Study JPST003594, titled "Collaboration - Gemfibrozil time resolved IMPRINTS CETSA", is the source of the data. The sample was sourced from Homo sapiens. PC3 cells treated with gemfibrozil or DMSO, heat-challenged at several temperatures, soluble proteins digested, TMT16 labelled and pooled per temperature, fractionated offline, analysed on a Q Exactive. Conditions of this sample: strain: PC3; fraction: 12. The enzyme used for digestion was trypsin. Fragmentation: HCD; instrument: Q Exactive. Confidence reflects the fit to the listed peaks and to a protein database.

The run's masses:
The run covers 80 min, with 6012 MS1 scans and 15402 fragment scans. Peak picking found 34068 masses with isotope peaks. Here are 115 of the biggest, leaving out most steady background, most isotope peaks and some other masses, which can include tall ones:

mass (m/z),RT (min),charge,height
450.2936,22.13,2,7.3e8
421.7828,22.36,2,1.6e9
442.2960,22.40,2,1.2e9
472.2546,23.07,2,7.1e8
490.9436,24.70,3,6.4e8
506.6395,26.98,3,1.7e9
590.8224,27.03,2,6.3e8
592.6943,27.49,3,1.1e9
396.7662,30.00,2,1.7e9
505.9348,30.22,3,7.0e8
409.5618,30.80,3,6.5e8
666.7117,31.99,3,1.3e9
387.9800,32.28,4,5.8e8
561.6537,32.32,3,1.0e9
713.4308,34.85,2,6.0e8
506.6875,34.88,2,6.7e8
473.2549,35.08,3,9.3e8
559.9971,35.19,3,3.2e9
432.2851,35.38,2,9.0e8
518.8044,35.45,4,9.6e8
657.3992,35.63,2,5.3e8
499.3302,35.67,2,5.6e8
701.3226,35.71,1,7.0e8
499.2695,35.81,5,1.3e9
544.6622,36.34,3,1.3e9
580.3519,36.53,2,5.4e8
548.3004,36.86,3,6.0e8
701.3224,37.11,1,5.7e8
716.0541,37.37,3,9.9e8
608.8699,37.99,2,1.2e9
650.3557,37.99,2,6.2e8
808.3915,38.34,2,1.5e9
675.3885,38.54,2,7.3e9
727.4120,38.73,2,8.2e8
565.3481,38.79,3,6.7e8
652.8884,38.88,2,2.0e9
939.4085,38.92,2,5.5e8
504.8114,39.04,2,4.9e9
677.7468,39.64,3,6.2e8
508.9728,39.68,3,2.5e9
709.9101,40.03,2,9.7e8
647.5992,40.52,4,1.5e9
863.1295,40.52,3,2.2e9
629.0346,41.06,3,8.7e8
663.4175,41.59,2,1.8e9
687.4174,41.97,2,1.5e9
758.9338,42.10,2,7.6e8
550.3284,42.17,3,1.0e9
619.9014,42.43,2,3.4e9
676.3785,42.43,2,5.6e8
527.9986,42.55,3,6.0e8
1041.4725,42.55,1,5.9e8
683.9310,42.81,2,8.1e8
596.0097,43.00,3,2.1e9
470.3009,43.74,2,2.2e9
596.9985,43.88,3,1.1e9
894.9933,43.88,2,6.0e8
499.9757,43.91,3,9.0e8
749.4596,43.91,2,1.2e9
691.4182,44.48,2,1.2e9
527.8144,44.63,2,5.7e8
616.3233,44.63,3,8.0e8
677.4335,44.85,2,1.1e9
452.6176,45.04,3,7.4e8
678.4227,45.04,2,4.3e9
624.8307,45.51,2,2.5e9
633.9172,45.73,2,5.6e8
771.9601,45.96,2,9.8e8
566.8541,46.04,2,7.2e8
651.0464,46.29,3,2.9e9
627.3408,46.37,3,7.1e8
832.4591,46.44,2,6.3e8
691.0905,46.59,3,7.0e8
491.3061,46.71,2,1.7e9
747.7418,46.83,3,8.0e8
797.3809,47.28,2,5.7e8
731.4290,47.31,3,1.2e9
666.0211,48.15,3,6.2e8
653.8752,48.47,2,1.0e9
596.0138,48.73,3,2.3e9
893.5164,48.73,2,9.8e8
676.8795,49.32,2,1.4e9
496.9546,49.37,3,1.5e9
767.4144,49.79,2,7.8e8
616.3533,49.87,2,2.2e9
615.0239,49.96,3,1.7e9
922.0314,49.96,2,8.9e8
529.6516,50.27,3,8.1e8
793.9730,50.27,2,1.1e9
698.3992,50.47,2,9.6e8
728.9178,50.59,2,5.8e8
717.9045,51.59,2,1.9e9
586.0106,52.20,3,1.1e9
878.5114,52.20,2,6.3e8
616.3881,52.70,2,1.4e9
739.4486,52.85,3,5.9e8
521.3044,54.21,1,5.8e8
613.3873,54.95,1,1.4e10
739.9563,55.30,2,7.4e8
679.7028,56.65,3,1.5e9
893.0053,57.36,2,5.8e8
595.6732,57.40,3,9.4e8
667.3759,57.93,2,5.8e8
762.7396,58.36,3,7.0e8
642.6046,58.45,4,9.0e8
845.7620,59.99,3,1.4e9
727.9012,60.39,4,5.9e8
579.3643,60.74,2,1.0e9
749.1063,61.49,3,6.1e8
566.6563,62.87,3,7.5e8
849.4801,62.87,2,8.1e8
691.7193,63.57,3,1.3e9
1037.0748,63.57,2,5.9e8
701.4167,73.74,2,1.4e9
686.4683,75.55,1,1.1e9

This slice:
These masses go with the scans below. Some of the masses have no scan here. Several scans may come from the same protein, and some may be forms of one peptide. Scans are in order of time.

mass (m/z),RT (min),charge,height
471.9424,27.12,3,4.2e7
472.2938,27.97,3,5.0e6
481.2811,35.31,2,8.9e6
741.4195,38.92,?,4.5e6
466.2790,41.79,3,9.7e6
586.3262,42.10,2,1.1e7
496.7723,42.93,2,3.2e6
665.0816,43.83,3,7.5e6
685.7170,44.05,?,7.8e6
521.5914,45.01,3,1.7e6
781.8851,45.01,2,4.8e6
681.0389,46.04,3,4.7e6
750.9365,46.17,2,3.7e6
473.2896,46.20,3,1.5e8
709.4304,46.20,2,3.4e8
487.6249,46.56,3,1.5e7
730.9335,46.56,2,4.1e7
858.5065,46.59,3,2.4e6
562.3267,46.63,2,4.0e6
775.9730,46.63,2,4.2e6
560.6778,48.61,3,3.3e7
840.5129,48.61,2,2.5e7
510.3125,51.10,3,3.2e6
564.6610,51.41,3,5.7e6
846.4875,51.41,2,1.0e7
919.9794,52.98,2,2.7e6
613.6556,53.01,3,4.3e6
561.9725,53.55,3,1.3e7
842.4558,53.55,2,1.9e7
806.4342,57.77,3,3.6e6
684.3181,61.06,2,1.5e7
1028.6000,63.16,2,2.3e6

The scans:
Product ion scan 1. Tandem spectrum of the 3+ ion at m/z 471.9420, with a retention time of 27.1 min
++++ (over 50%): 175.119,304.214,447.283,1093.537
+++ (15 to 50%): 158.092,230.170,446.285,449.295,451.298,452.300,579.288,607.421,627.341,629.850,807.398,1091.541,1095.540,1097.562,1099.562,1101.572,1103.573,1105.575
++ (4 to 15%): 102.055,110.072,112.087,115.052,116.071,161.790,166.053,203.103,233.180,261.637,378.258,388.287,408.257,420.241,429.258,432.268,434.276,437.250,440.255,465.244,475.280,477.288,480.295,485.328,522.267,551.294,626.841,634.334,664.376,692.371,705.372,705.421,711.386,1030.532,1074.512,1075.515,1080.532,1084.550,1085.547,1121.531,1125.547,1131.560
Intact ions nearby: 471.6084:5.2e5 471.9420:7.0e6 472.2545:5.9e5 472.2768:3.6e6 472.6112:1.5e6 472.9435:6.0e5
First choice: [TMTpro]-C[Carbamidomethyl]GGIDK[TMTpro]R, probability 99%
Fragment matches: immonium R-NH3 at 112.087 | y_1-NH3 at 158.092 | y_1 at 175.119 | y_2++ at 304.214 | a_1 at 437.250 | b_1 at 465.244 | b_2 at 522.267 | a_3 at 551.294 | b_3 at 579.288 | y_2 at 607.421 | a_4 at 664.376 | b_4 at 692.371 | y_3-NH3 at 705.421 | b_5 at 807.398

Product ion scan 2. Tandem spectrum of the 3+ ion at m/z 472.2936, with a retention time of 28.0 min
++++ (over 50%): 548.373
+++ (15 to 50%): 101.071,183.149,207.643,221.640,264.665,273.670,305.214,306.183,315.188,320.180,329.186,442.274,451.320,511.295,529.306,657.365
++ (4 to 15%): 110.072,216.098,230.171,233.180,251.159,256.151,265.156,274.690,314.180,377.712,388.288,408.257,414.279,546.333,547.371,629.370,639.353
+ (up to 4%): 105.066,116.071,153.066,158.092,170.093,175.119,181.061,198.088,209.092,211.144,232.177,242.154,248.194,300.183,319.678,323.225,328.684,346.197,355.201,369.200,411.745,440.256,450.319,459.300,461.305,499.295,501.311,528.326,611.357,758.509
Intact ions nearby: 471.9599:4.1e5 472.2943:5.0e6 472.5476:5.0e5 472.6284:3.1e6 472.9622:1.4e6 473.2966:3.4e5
First choice: [TMTpro]-HSQPIPK[TMTpro], probability 98%
Fragment matches: immonium Q at 101.071 | immonium H at 110.072 | PI-CO internal at 183.149 | SQ-H2O internal at 198.088 | PI internal at 211.144 | SQ internal at 216.098 | b_1++ at 221.640 | b_2-H2O++ at 256.151 | b_2++ at 265.156 | y_2++ at 274.690 | cleaved tag at 305.214 | b_3-H2O++ at 320.180 | b_3++ at 329.186 | b_4-NH3++ at 369.200 | b_4++ at 377.712 | a_1 at 414.279 | b_1 at 442.274 | y_1 at 451.320 | a_2 at 501.311 | b_2-H2O at 511.295 | b_2 at 529.306 | y_2 at 548.373 | a_3 at 629.370 | b_3-H2O at 639.353 | b_3 at 657.365 | y_4 at 758.509

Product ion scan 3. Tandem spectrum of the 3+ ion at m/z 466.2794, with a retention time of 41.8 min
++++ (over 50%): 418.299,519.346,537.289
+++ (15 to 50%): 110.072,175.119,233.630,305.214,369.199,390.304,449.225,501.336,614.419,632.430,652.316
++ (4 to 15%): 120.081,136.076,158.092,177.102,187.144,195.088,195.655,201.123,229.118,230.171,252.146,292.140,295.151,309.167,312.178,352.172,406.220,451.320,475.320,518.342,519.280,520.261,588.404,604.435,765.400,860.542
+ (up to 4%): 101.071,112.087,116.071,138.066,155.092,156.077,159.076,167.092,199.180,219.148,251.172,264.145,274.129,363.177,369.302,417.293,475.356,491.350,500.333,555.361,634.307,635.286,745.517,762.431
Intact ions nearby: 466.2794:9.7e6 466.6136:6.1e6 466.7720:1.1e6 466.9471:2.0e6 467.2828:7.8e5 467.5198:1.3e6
First choice: [TMTpro]-ITIIDAPGHR, probability 99%
Fragment matches: immonium H at 110.072 | immonium R-NH3 at 112.087 | y_1-NH3 at 158.092 | GH-CO internal at 167.092 | y_1 at 175.119 | GH internal at 195.088 | ID-CO internal at 201.123 | ID internal at 229.118 | y_4++ at 233.630 | PGH internal at 292.140 | y_2-NH3 at 295.151 | cleaved tag at 305.214 | y_2 at 312.178 | y_3-NH3 at 352.172 | APGH internal at 363.177 | y_3 at 369.199 | a_1 at 390.304 | b_1 at 418.299 | y_4-NH3 at 449.225 | a_2 at 491.350 | b_2-H2O at 501.336 | b_2 at 519.346 | y_5-NH3 at 520.261 | y_5 at 537.289 | a_3 at 604.435 | b_3-H2O at 614.419 | b_3 at 632.430 | y_6-H2O at 634.307 | y_6-NH3 at 635.286 | y_6 at 652.316 | b_4 at 745.517 | y_7 at 765.400 | b_5 at 860.542

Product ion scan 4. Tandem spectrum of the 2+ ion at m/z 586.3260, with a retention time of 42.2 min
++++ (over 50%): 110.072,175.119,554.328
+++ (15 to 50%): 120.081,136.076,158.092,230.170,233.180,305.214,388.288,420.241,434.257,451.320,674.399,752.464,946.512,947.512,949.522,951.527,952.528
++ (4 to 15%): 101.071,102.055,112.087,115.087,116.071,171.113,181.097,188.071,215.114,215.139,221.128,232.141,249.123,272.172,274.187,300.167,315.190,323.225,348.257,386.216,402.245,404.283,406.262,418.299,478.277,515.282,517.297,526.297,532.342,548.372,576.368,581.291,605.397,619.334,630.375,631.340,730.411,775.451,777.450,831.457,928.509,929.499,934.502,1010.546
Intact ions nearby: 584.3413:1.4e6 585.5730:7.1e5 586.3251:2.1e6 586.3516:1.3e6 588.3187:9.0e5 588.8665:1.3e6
First choice: [TMTpro]-EM[Oxidation]IFVGR, probability 98%
Fragment matches: immonium E at 102.055 | immonium R-NH3 at 112.087 | immonium F at 120.081 | y_1-NH3 at 158.092 | y_1 at 175.119 | y_2-NH3 at 215.114 | y_2 at 232.141 | cleaved tag at 305.214 | a_1 at 406.262 | b_1 at 434.257 | y_4 at 478.277 | b_2-CH4SO at 517.297 | precursor-CH4SO++ at 554.328 | b_2 at 581.291 | b_3-CH4SO at 630.375 | y_6-CH4SO at 674.399 | b_4-CH4SO at 777.450

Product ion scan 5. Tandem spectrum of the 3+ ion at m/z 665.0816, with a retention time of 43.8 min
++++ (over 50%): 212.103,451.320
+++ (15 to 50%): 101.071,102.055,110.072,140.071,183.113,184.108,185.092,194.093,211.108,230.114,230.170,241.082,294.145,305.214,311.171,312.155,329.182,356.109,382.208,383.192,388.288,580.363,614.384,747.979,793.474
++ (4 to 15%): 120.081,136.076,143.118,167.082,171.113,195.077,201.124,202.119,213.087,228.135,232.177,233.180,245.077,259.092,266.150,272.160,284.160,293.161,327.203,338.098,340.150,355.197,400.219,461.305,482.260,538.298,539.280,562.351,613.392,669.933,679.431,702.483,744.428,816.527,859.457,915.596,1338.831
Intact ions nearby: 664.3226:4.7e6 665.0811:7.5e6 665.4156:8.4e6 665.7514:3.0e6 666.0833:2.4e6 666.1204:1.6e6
First choice: QTVAVGVIK[TMTpro]NVEK[TMTpro], probability 99%
Fragment matches: a_1 at 101.071 | immonium E at 102.055 | VA-CO internal at 143.118 | VA internal at 171.113 | TV-H2O internal at 183.113 | TV internal at 201.124 | a_2 at 202.119 | b_2-H2O at 212.103 | b_2-NH3 at 213.087 | AVG internal at 228.135 | b_2 at 230.114 | TVA internal at 272.160 | cleaved tag at 305.214 | b_3-H2O at 311.171 | b_3-NH3 at 312.155 | VAVG internal at 327.203 | b_3 at 329.182 | b_4-H2O at 382.208 | b_4-NH3 at 383.192 | b_4 at 400.219 | y_1 at 451.320 | b_5-NH3 at 482.260 | b_6-H2O at 538.298 | b_6-NH3 at 539.280 | y_2-H2O at 562.351 | y_2 at 580.363 | y_5++ at 613.392 | y_6++ at 669.933 | y_3 at 679.431 | GVIK[TMTpro] internal at 702.483 | y_8++ at 747.979 | y_4 at 793.474

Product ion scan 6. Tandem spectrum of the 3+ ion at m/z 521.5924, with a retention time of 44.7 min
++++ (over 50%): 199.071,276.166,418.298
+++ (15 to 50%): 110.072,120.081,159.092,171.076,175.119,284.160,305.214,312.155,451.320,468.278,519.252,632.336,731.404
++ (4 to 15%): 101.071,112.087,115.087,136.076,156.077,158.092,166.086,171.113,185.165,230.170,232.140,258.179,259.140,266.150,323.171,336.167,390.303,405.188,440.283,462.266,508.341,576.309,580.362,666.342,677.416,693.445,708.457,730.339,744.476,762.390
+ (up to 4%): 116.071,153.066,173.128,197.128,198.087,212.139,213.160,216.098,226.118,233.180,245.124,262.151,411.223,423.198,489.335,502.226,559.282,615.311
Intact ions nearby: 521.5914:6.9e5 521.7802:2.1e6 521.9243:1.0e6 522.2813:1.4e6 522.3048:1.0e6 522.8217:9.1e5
First choice: [TMTpro]-YM[Oxidation]DAWNTVSR, probability 99%
Fragment matches: immonium R-NH3 at 112.087 | immonium Y at 136.076 | y_1-NH3 at 158.092 | immonium W at 159.092 | y_1 at 175.119 | y_2-NH3 at 245.124 | y_2 at 262.151 | cleaved tag at 305.214 | a_1 at 440.283 | y_4 at 462.266 | b_1 at 468.278 | y_5-NH3 at 559.282 | y_5 at 576.309 | b_2 at 615.311 | b_3-CH4SO at 666.342 | b_3 at 730.339 | y_6 at 762.390

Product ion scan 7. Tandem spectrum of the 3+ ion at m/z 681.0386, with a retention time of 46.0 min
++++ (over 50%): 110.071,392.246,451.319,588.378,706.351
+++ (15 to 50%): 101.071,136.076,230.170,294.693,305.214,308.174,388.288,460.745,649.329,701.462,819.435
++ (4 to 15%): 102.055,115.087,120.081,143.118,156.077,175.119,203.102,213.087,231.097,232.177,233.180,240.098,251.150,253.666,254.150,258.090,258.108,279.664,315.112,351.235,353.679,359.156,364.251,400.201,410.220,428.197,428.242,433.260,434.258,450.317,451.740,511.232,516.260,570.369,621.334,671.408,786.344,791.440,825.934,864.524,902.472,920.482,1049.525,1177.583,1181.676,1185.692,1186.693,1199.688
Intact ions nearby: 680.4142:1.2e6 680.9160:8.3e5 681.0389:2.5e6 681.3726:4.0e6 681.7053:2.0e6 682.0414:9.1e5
First choice: [TMTpro]-SPC[Carbamidomethyl]GLTEQYLHK[TMTpro], probability 99%
Fragment matches: immonium Q at 101.071 | immonium E at 102.055 | immonium H at 110.071 | immonium Y at 136.076 | TE-CO internal at 203.102 | TE-H2O internal at 213.087 | TE internal at 231.097 | EQ-H2O internal at 240.098 | LH internal at 251.150 | PC[Carbamidomethyl] internal at 258.090 | EQ internal at 258.108 | y_2++ at 294.693 | cleaved tag at 305.214 | PC[Carbamidomethyl]G internal at 315.112 | y_3++ at 351.235 | TEQ internal at 359.156 | a_1 at 364.251 | b_1 at 392.246 | PC[Carbamidomethyl]GL internal at 428.197 | y_1 at 451.319 | y_2-H2O at 570.369 | y_2 at 588.378 | a_3 at 621.334 | b_3 at 649.329 | y_3 at 701.462 | b_4 at 706.351 | a_5 at 791.440 | b_5 at 819.435 | y_4 at 864.524 | b_6-H2O at 902.472 | b_6 at 920.482 | b_7 at 1049.525 | b_8 at 1177.583

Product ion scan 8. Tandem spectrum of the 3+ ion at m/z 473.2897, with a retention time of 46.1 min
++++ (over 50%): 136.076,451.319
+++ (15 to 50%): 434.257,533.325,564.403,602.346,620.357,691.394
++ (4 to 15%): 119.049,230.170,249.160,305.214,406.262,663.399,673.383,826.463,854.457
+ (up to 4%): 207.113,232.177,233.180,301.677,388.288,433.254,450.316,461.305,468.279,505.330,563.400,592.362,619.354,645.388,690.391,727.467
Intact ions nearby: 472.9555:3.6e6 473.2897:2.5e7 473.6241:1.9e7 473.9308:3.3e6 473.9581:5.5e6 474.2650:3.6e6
First choice: [TMTpro]-EVSAYIK[TMTpro], probability 99%
Fragment matches: immonium Y at 136.076 | cleaved tag at 305.214 | a_1 at 406.262 | b_1 at 434.257 | y_1 at 451.319 | a_2 at 505.330 | b_2 at 533.325 | y_2 at 564.403 | a_3 at 592.362 | b_3-H2O at 602.346 | b_3 at 620.357 | a_4 at 663.399 | b_4-H2O at 673.383 | b_4 at 691.394 | y_3 at 727.467 | a_5 at 826.463 | b_5 at 854.457

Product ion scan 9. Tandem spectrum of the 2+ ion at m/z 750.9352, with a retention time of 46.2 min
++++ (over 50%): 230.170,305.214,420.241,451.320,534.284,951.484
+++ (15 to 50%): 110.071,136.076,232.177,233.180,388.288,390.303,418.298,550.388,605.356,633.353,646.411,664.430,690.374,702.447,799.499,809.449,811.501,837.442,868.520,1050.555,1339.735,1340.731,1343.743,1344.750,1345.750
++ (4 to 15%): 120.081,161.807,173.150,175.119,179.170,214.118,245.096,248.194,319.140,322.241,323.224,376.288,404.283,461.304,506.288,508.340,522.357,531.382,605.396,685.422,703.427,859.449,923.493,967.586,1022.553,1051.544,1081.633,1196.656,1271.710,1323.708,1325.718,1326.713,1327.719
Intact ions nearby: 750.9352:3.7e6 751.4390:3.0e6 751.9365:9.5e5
First choice: [TMTpro]-DNVGFNVK[TMTpro], probability 99%
Fragment matches: immonium F at 120.081 | NV internal at 214.118 | cleaved tag at 305.214 | GFN internal at 319.140 | b_1 at 420.241 | y_1 at 451.320 | a_2 at 506.288 | b_2 at 534.284 | y_2 at 550.388 | a_3 at 605.356 | b_3 at 633.353 | y_3 at 664.430 | b_4 at 690.374 | a_5 at 809.449 | y_4 at 811.501 | b_5 at 837.442 | y_5 at 868.520 | a_6 at 923.493 | b_6 at 951.484 | y_6 at 967.586 | a_7 at 1022.553 | b_7 at 1050.555 | y_7 at 1081.633

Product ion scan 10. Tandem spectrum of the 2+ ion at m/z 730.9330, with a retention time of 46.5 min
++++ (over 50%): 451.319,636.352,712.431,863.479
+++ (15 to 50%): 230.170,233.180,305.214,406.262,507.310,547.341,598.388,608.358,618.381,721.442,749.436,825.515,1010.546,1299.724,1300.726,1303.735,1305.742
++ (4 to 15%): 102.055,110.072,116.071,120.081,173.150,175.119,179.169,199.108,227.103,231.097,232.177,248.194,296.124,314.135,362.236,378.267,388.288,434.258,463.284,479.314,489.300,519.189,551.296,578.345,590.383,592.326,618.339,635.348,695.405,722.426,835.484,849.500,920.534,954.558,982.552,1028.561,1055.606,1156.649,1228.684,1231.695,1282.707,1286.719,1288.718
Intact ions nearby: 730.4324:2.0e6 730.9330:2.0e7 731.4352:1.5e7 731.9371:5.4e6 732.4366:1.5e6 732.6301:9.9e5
First choice: [TMTpro]-TTEINFK[TMTpro], probability 99%
Fragment matches: immonium E at 102.055 | immonium F at 120.081 | TE internal at 231.097 | cleaved tag at 305.214 | a_1 at 378.267 | b_1 at 406.262 | y_1 at 451.319 | a_2 at 479.314 | b_2-H2O at 489.300 | b_2 at 507.310 | y_2 at 598.388 | a_3 at 608.358 | b_3-H2O at 618.339 | b_3 at 636.352 | y_3-NH3 at 695.405 | y_3 at 712.431 | a_4 at 721.442 | precursor-NH3++ at 722.426 | b_4 at 749.436 | y_4 at 825.515 | a_5 at 835.484 | b_5 at 863.479 | y_5 at 954.558 | a_6 at 982.552 | b_6 at 1010.546 | y_6 at 1055.606

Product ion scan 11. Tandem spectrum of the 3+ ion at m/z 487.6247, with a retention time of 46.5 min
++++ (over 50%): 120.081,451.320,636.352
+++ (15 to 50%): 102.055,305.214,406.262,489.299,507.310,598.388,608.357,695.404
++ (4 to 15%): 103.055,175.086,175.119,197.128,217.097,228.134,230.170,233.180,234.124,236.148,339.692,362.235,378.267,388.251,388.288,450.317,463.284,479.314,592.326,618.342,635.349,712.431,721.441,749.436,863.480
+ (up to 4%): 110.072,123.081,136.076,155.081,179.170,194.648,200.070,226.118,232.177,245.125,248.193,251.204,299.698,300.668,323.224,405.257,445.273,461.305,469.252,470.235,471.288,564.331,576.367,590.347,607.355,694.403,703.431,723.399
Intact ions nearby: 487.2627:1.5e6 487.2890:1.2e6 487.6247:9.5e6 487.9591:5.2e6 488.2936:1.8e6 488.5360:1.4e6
The same neutral mass as scan 10, in a different charge state and at about the same time. Recurring here: that scan's b_1, b_2, b_3, b_4, b_5, y_1, y_2 and y_3.
First choice: [TMTpro]-TTEINFK[TMTpro], probability 98%
Fragment matches: immonium E at 102.055 | immonium F at 120.081 | IN internal at 228.134 | y_2++ at 299.698 | cleaved tag at 305.214 | a_1 at 378.267 | b_1 at 406.262 | y_1 at 451.320 | a_2 at 479.314 | b_2-H2O at 489.299 | b_2 at 507.310 | y_2 at 598.388 | a_3 at 608.357 | b_3-H2O at 618.342 | b_3 at 636.352 | y_3-NH3 at 695.404 | y_3 at 712.431 | a_4 at 721.441 | b_4 at 749.436 | b_5 at 863.480

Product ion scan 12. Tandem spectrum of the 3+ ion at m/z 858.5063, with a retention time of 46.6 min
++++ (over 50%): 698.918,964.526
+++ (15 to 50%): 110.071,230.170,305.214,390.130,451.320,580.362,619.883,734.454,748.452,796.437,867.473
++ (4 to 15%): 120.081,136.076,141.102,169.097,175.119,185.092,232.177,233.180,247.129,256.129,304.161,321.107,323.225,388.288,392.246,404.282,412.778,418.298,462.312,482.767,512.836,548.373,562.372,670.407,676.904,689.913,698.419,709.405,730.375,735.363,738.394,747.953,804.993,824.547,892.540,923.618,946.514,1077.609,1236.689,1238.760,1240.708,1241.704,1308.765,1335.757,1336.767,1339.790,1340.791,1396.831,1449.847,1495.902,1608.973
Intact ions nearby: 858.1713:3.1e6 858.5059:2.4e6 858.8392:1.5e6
First choice: [TMTpro]-SK[TMTpro]VTVDTGVIPASEEK[TMTpro] as its M+1 isotope, probability 99%
Fragment matches: PA-CO internal at 141.102 | PA internal at 169.097 | PAS internal at 256.129 | cleaved tag at 305.214 | b_1 at 392.246 | b_2++ at 412.778 | y_1 at 451.320 | b_3++ at 462.312 | y_6++ at 482.767 | b_4++ at 512.836 | b_5++ at 562.372 | y_2 at 580.362 | b_6++ at 619.883 | b_7++ at 670.407 | b_8-H2O++ at 689.913 | b_8++ at 698.918 | y_3 at 709.405 | b_9++ at 748.452 | y_4 at 796.437 | b_10++ at 804.993 | b_2 at 824.547 | y_5 at 867.473 | b_3 at 923.618 | y_6-H2O at 946.514 | y_6 at 964.526 | y_7 at 1077.609 | b_6 at 1238.760 | b_8 at 1396.831 | b_9 at 1495.902 | b_10 at 1608.973

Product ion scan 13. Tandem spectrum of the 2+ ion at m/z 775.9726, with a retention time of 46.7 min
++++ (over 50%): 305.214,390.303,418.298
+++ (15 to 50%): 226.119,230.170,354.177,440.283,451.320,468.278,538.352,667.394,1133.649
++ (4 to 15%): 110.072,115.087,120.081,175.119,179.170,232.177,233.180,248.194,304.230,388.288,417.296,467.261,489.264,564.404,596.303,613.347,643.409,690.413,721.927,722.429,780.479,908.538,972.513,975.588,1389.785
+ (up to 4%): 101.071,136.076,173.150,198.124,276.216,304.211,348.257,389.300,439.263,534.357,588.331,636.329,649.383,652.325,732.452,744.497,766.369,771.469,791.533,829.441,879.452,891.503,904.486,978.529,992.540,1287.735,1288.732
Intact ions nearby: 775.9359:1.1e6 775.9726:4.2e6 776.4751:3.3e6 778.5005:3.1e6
First choice: [TMTpro]-IPQQLESK[TMTpro], probability 99%
Fragment matches: immonium Q at 101.071 | PQ-CO internal at 198.124 | PQ internal at 226.119 | cleaved tag at 305.214 | PQQ internal at 354.177 | a_1 at 390.303 | b_1 at 418.298 | y_1 at 451.320 | PQQL internal at 467.261 | y_2 at 538.352 | PQQLE internal at 596.303 | b_3 at 643.409 | y_3-H2O at 649.383 | y_3 at 667.394 | b_4 at 771.469 | y_4 at 780.479 | y_5-NH3 at 891.503 | y_5 at 908.538 | y_7 at 1133.649

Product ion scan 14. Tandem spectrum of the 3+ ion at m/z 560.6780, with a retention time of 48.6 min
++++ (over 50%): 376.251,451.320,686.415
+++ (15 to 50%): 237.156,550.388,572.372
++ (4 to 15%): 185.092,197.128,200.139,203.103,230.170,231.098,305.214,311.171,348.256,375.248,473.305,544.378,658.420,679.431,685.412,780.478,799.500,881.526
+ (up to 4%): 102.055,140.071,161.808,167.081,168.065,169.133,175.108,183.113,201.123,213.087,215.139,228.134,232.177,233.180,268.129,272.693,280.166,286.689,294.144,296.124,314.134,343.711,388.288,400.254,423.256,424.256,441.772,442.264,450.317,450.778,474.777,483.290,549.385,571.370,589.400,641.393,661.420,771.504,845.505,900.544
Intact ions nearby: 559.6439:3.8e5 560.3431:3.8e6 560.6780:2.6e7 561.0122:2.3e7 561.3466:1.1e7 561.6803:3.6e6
First choice: [TMTpro]-APVNITTEVK[TMTpro], probability 99%
Fragment matches: immonium E at 102.055 | PV-CO internal at 169.133 | TT-CO internal at 175.108 | TT-H2O internal at 185.092 | PV internal at 197.128 | NI-CO internal at 200.139 | TT internal at 203.103 | TE-H2O internal at 213.087 | IT internal at 215.139 | NI internal at 228.134 | TE internal at 231.098 | cleaved tag at 305.214 | PVN internal at 311.171 | a_1 at 348.256 | b_1 at 376.251 | PVNI internal at 424.256 | y_1 at 451.320 | b_2 at 473.305 | a_3 at 544.378 | y_2 at 550.388 | b_3 at 572.372 | a_4 at 658.420 | y_3-H2O at 661.420 | y_3 at 679.431 | b_4 at 686.415 | a_5 at 771.504 | y_4 at 780.478 | b_5 at 799.500 | y_5 at 881.526 | b_6 at 900.544

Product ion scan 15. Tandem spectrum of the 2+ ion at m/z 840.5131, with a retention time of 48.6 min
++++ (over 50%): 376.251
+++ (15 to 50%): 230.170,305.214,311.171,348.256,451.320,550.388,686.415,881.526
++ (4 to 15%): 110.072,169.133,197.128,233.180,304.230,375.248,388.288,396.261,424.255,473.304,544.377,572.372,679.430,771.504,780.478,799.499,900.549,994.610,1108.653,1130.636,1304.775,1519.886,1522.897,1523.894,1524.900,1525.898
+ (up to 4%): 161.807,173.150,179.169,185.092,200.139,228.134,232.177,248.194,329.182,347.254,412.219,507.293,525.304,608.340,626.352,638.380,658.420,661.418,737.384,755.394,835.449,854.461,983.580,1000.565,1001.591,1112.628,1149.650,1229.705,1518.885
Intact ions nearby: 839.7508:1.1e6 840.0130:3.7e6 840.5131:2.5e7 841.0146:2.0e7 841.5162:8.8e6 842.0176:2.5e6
Same neutral mass as scan 14, in a different charge state and at about the same time. Recurring here: scan 14's b_4, b_5, b_6, y_1, y_2, y_3, y_4 and y_5.
First choice: [TMTpro]-APVNITTEVK[TMTpro], probability 99%
Fragment matches: PV-CO internal at 169.133 | PV internal at 197.128 | NI-CO internal at 200.139 | NI internal at 228.134 | cleaved tag at 305.214 | PVN internal at 311.171 | NIT internal at 329.182 | a_1 at 348.256 | b_1 at 376.251 | PVNI internal at 424.255 | y_1 at 451.320 | b_2 at 473.304 | PVNIT internal at 525.304 | a_3 at 544.377 | y_2 at 550.388 | b_3 at 572.372 | PVNITT internal at 626.352 | a_4 at 658.420 | y_3-H2O at 661.418 | y_3 at 679.430 | b_4 at 686.415 | a_5 at 771.504 | y_4 at 780.478 | b_5 at 799.499 | y_5 at 881.526 | b_6 at 900.549 | b_7-H2O at 983.580 | y_6 at 994.610 | b_7 at 1001.591 | y_7 at 1108.653 | b_8-H2O at 1112.628 | b_8 at 1130.636 | b_9 at 1229.705 | y_9 at 1304.775

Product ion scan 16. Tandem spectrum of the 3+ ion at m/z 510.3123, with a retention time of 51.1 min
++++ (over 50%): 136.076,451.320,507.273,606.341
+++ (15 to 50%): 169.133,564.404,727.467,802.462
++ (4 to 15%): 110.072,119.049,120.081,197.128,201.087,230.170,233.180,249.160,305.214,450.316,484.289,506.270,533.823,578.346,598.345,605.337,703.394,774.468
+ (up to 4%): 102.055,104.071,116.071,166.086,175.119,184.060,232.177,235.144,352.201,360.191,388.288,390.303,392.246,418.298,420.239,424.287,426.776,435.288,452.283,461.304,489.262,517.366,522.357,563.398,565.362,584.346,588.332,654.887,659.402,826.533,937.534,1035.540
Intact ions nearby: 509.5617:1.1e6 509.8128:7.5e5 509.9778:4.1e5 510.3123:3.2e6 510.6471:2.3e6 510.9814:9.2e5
First choice: [TMTpro]-SDVPVYLK[TMTpro], probability 99%
Fragment matches: immonium Y at 136.076 | VP-CO internal at 169.133 | VP internal at 197.128 | cleaved tag at 305.214 | PVY internal at 360.191 | b_1 at 392.246 | y_1 at 451.320 | b_2-H2O at 489.262 | b_2 at 507.273 | y_2 at 564.404 | a_3 at 578.346 | b_3-H2O at 588.332 | b_3 at 606.341 | b_4 at 703.394 | y_3 at 727.467 | a_5 at 774.468 | b_5 at 802.462 | y_4 at 826.533

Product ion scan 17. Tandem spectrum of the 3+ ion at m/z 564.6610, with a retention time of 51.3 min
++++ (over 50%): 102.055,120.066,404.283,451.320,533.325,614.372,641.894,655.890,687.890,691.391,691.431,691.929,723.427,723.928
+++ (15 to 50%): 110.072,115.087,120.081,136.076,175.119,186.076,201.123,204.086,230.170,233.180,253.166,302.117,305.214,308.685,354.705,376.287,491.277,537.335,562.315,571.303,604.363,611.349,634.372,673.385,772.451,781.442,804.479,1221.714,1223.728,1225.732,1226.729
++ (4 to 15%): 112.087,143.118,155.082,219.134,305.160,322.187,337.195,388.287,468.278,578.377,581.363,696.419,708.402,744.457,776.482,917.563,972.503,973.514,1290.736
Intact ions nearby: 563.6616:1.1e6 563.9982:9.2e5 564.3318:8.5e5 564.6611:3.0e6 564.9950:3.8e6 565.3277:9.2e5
First choice: [TMTpro]-VETGILRPGM[Oxidation]VVT, probability 99%
Fragment matches: y_1-H2O at 102.055 | immonium R-NH3 at 112.087 | y_1 at 120.066 | y_2-H2O at 201.123 | y_2 at 219.134 | PGM[Oxidation] internal at 302.117 | cleaved tag at 305.214 | a_1 at 376.287 | b_1 at 404.283 | b_2 at 533.325 | b_7++ at 537.335 | b_9++ at 614.372 | b_3 at 634.372 | b_4-H2O at 673.385 | b_10++ at 687.890 | b_4 at 691.391 | a_5 at 776.482 | b_5 at 804.479 | b_6 at 917.563

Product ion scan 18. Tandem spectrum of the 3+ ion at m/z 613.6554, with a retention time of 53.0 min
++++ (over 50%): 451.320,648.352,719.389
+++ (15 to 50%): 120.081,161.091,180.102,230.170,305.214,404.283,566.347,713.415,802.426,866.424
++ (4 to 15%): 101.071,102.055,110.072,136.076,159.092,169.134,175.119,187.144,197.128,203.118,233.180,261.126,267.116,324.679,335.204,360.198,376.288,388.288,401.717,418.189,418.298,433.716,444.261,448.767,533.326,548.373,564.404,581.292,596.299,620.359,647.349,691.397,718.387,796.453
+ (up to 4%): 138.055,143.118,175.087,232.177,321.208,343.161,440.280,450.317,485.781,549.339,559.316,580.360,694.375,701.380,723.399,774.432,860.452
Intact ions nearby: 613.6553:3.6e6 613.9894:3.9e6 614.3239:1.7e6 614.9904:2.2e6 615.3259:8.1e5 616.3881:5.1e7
First choice: [TMTpro]-VEDAM[Oxidation]LM[Oxidation]FDK[TMTpro], probability 99%
Fragment matches: immonium E at 102.055 | immonium F at 120.081 | M[Oxidation]L internal at 261.126 | cleaved tag at 305.214 | a_1 at 376.288 | b_1 at 404.283 | y_1 at 451.320 | b_2 at 533.326 | y_2 at 566.347 | a_3 at 620.359 | b_3 at 648.352 | a_4 at 691.397 | b_4-H2O at 701.380 | y_3 at 713.415 | b_4 at 719.389 | y_4-CH4SO at 796.453 | b_5-CH4SO at 802.426 | y_4 at 860.452 | b_5 at 866.424

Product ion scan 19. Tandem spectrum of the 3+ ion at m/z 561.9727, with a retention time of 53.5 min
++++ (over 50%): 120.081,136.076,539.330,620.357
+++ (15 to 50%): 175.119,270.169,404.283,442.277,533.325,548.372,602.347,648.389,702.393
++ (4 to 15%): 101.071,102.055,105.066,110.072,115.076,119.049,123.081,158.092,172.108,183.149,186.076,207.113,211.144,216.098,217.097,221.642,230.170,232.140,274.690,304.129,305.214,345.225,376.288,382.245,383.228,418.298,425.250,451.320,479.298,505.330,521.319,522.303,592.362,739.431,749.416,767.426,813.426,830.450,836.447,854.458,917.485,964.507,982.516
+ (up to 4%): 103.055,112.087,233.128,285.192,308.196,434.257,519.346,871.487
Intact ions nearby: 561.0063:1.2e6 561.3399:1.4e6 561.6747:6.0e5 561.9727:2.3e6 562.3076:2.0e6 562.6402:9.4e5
First choice: [TMTpro]-VESFSQYPPLGR, probability 99%
Fragment matches: immonium Q at 101.071 | immonium E at 102.055 | immonium R-NH3 at 112.087 | immonium F at 120.081 | immonium Y at 136.076 | y_1-NH3 at 158.092 | y_1 at 175.119 | PL-CO internal at 183.149 | PL internal at 211.144 | SQ internal at 216.098 | y_4++ at 221.642 | y_2 at 232.140 | y_5++ at 270.169 | cleaved tag at 305.214 | PPL internal at 308.196 | y_3 at 345.225 | a_1 at 376.288 | b_1 at 404.283 | y_4-NH3 at 425.250 | y_4 at 442.277 | a_2 at 505.330 | y_5-NH3 at 522.303 | b_2 at 533.325 | y_5 at 539.330 | a_3 at 592.362 | b_3-H2O at 602.347 | b_3 at 620.357 | y_6 at 702.393 | a_4 at 739.431 | b_4-H2O at 749.416 | b_4 at 767.426 | y_7-NH3 at 813.426 | y_7 at 830.450 | b_5-H2O at 836.447 | b_5 at 854.458 | y_8 at 917.485 | b_6-H2O at 964.507 | b_6 at 982.516

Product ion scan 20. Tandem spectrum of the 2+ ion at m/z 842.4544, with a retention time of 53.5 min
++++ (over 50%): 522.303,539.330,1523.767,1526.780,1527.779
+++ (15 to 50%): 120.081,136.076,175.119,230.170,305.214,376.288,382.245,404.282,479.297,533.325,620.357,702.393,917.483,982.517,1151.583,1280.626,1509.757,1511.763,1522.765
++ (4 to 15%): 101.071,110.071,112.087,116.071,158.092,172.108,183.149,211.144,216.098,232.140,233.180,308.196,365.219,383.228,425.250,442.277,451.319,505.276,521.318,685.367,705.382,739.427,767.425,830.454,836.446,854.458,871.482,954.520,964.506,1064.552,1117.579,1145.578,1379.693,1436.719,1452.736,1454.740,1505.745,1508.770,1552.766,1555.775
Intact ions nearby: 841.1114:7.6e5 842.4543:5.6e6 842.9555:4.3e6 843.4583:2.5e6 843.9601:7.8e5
The same neutral mass as scan 19, in a different charge state and at about the same time. Shared peaks include scan 19's b_6, y_1, y_2, y_4, y_5, y_6, y_7 and y_8.
First choice: [TMTpro]-VESFSQYPPLGR, probability 99%
Fragment matches: immonium Q at 101.071 | immonium R-NH3 at 112.087 | immonium F at 120.081 | immonium Y at 136.076 | y_1-NH3 at 158.092 | y_1 at 175.119 | PL-CO internal at 183.149 | PL internal at 211.144 | SQ internal at 216.098 | y_2 at 232.140 | cleaved tag at 305.214 | PPL internal at 308.196 | PPLG internal at 365.219 | a_1 at 376.288 | b_1 at 404.282 | y_4-NH3 at 425.250 | y_4 at 442.277 | y_5-NH3 at 522.303 | b_2 at 533.325 | y_5 at 539.330 | b_3 at 620.357 | y_6-NH3 at 685.367 | y_6 at 702.393 | a_4 at 739.427 | b_4 at 767.425 | y_7 at 830.454 | b_5-H2O at 836.446 | b_5 at 854.458 | y_8 at 917.483 | a_6 at 954.520 | b_6-H2O at 964.506 | b_6 at 982.517 | y_9 at 1064.552 | a_7 at 1117.579 | b_7 at 1145.578 | y_10 at 1151.583 | y_11 at 1280.626

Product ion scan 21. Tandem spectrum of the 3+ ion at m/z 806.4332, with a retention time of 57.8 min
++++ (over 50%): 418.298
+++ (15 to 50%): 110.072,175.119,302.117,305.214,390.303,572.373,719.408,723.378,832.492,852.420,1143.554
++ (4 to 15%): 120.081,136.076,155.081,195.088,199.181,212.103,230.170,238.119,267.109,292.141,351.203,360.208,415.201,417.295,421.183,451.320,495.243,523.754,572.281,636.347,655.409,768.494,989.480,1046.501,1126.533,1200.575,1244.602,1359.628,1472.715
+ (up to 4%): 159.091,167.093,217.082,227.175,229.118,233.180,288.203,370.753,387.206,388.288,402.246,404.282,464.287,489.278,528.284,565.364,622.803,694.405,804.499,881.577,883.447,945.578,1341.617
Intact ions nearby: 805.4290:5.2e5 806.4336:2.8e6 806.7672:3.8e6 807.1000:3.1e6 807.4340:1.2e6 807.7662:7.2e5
First choice: [TMTpro]-IPGM[Oxidation]LIIDTPGHESFSNLR, probability 99%
Fragment matches: immonium H at 110.072 | immonium F at 120.081 | PG internal at 155.081 | GH-CO internal at 167.093 | y_1 at 175.119 | GH internal at 195.088 | LI-CO internal at 199.181 | DT internal at 217.082 | LI internal at 227.175 | ID internal at 229.118 | HE internal at 267.109 | y_2 at 288.203 | PGH internal at 292.141 | PGM[Oxidation] internal at 302.117 | cleaved tag at 305.214 | a_1 at 390.303 | y_3 at 402.246 | PGM[Oxidation]L internal at 415.201 | b_1 at 418.298 | PGHE internal at 421.183 | y_4 at 489.278 | y_8++ at 495.243 | y_9++ at 523.754 | PGM[Oxidation]LI internal at 528.284 | y_10++ at 572.281 | b_3 at 572.373 | y_11++ at 622.803 | y_5 at 636.347 | b_4-CH4SO at 655.409 | b_4 at 719.408 | y_6 at 723.378 | b_5-CH4SO at 768.494 | a_5 at 804.499 | b_5 at 832.492 | y_7 at 852.420 | b_6-CH4SO at 881.577 | b_6 at 945.578 | y_8 at 989.480 | y_9 at 1046.501 | y_10-NH3 at 1126.533 | y_10 at 1143.554 | y_11 at 1244.602 | y_12-H2O at 1341.617 | y_12 at 1359.628 | y_13 at 1472.715

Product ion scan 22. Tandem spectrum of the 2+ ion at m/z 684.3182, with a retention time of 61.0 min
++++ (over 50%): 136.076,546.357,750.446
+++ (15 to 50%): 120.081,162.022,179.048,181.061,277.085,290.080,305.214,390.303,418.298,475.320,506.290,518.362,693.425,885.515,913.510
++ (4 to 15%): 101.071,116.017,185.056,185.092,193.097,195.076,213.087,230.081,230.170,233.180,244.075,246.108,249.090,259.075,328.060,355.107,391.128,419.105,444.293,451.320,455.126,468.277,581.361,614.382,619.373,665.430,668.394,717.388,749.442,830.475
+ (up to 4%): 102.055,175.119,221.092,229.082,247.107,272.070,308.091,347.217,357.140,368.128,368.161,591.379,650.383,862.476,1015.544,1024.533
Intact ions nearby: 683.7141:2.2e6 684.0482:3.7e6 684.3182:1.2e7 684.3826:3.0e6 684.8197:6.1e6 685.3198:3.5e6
First choice: [TMTpro]-IGAFGYM[Oxidation]EC[Carbamidomethyl], probability 99%
Fragment matches: immonium E at 102.055 | immonium F at 120.081 | immonium Y at 136.076 | y_1 at 179.048 | GY-CO internal at 193.097 | GY internal at 221.092 | M[Oxidation]E-CO internal at 249.090 | M[Oxidation]E-H2O internal at 259.075 | M[Oxidation]E internal at 277.085 | y_2-H2O at 290.080 | cleaved tag at 305.214 | y_2 at 308.091 | GYM[Oxidation] internal at 368.128 | FGY internal at 368.161 | a_1 at 390.303 | y_3-CH4SO at 391.128 | b_1 at 418.298 | y_3 at 455.126 | b_2 at 475.320 | a_3 at 518.362 | b_3 at 546.357 | a_4 at 665.430 | b_4 at 693.425 | b_5 at 750.446 | a_6 at 885.515 | b_6 at 913.510

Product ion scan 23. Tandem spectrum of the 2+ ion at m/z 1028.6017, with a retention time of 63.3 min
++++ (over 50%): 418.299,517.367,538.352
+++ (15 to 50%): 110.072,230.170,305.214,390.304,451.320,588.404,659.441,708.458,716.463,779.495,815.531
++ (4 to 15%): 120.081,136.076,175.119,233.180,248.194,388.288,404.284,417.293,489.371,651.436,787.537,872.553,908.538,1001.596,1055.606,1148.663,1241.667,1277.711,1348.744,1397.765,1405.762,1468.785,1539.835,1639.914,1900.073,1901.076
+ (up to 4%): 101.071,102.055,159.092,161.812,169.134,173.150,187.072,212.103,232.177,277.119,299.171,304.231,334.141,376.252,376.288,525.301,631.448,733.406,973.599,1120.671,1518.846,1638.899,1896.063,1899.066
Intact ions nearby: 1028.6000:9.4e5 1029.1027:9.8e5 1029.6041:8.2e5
First choice: [TMTpro]-IVAAGVGEFEAGISK[TMTpro], probability 99%
Fragment matches: immonium E at 102.055 | immonium F at 120.081 | GE internal at 187.072 | EF internal at 277.119 | VAAG internal at 299.171 | cleaved tag at 305.214 | GEF internal at 334.141 | a_1 at 390.304 | b_1 at 418.299 | y_1 at 451.320 | a_2 at 489.371 | b_2 at 517.367 | y_2 at 538.352 | b_3 at 588.404 | a_4 at 631.448 | y_3 at 651.436 | b_4 at 659.441 | y_4 at 708.458 | b_5 at 716.463 | y_5 at 779.495 | a_6 at 787.537 | b_6 at 815.531 | b_7 at 872.553 | y_6 at 908.538 | a_8 at 973.599 | b_8 at 1001.596 | y_7 at 1055.606 | a_9 at 1120.671 | b_9 at 1148.663 | y_9 at 1241.667 | b_10 at 1277.711 | b_11 at 1348.744 | y_11 at 1397.765 | b_12 at 1405.762 | y_12 at 1468.785 | b_13 at 1518.846 | y_13 at 1539.835 | y_14 at 1638.899 | y_14 M+1 at 1639.914

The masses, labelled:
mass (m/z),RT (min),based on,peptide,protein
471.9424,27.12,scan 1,[TMTpro]-C[Carbamidomethyl]GGIDK[TMTpro]R,EEF1A2 (or a close relative)
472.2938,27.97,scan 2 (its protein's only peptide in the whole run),[TMTpro]-HSQPIPK[TMTpro],PIR (rests on one peptide)
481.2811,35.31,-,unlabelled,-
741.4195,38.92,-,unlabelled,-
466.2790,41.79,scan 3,[TMTpro]-ITIIDAPGHR,EEF1A2
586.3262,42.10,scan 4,[TMTpro]-EM[Oxidation]IFVGR,CEP170
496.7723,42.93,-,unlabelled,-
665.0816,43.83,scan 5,QTVAVGVIK[TMTpro]NVEK[TMTpro],EEF1A2
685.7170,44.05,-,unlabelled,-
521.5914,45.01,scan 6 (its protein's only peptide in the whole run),[TMTpro]-YM[Oxidation]DAWNTVSR,TIMM13 (rests on one peptide)
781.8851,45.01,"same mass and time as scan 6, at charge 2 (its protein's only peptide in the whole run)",[TMTpro]-YM[Oxidation]DAWNTVSR,TIMM13 (rests on one peptide)
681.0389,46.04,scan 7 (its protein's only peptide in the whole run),[TMTpro]-SPC[Carbamidomethyl]GLTEQYLHK[TMTpro],MAP1A (rests on one peptide)
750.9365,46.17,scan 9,[TMTpro]-DNVGFNVK[TMTpro],EEF1A2 (or a close relative)
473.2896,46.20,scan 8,[TMTpro]-EVSAYIK[TMTpro],EEF1A2
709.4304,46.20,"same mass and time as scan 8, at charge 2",[TMTpro]-EVSAYIK[TMTpro],EEF1A2
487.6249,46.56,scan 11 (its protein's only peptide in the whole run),[TMTpro]-TTEINFK[TMTpro],CRABP2 (or a close relative) (rests on one peptide)
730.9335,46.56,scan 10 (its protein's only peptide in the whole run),[TMTpro]-TTEINFK[TMTpro],CRABP2 (or a close relative) (rests on one peptide)
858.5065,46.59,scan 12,[TMTpro]-SK[TMTpro]VTVDTGVIPASEEK[TMTpro] as its M+1 isotope,EIF5B
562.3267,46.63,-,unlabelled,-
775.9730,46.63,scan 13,[TMTpro]-IPQQLESK[TMTpro],EIF5B
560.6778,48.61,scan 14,[TMTpro]-APVNITTEVK[TMTpro],EEF1A2
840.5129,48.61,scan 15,[TMTpro]-APVNITTEVK[TMTpro],EEF1A2
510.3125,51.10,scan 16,[TMTpro]-SDVPVYLK[TMTpro],CEP170
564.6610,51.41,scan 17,[TMTpro]-VETGILRPGM[Oxidation]VVT,EEF1A2
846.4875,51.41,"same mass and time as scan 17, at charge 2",[TMTpro]-VETGILRPGM[Oxidation]VVT,EEF1A2
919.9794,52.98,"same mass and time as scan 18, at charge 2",[TMTpro]-VEDAM[Oxidation]LM[Oxidation]FDK[TMTpro],MSI2
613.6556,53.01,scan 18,[TMTpro]-VEDAM[Oxidation]LM[Oxidation]FDK[TMTpro],MSI2
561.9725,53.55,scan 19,[TMTpro]-VESFSQYPPLGR,EEF1A2
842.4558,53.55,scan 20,[TMTpro]-VESFSQYPPLGR,EEF1A2
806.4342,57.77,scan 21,[TMTpro]-IPGM[Oxidation]LIIDTPGHESFSNLR,EIF5B
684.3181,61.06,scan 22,[TMTpro]-IGAFGYM[Oxidation]EC[Carbamidomethyl],RHOA
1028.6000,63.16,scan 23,[TMTpro]-IVAAGVGEFEAGISK[TMTpro],EEF1A2 (or a close relative)

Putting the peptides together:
- Scans 1, 3, 5, 8, 9, 14, 15, 17, 19, 20 and 23: 9 peptides of Elongation factor 1-alpha 2 (EEF1A2, Q05639). These scans cover residues 31-37, 87-96, 115-129, 173-179, 267-279, 281-290, 306-313, 412-423 and 431-443 of its 463 residues. 3 of the peptides could also come from a close relative.
- Scans 4 and 16: 2 peptides of Centrosomal protein of 170 kDa (CEP170, Q5SW79). These scans cover residues 21-27 and 359-366 of its 1584 residues.
- Scans 12, 13 and 21: 3 peptides of Eukaryotic translation initiation factor 5B (EIF5B, O60841). These scans cover residues 283-298, 454-461 and 695-713 of its 1220 residues.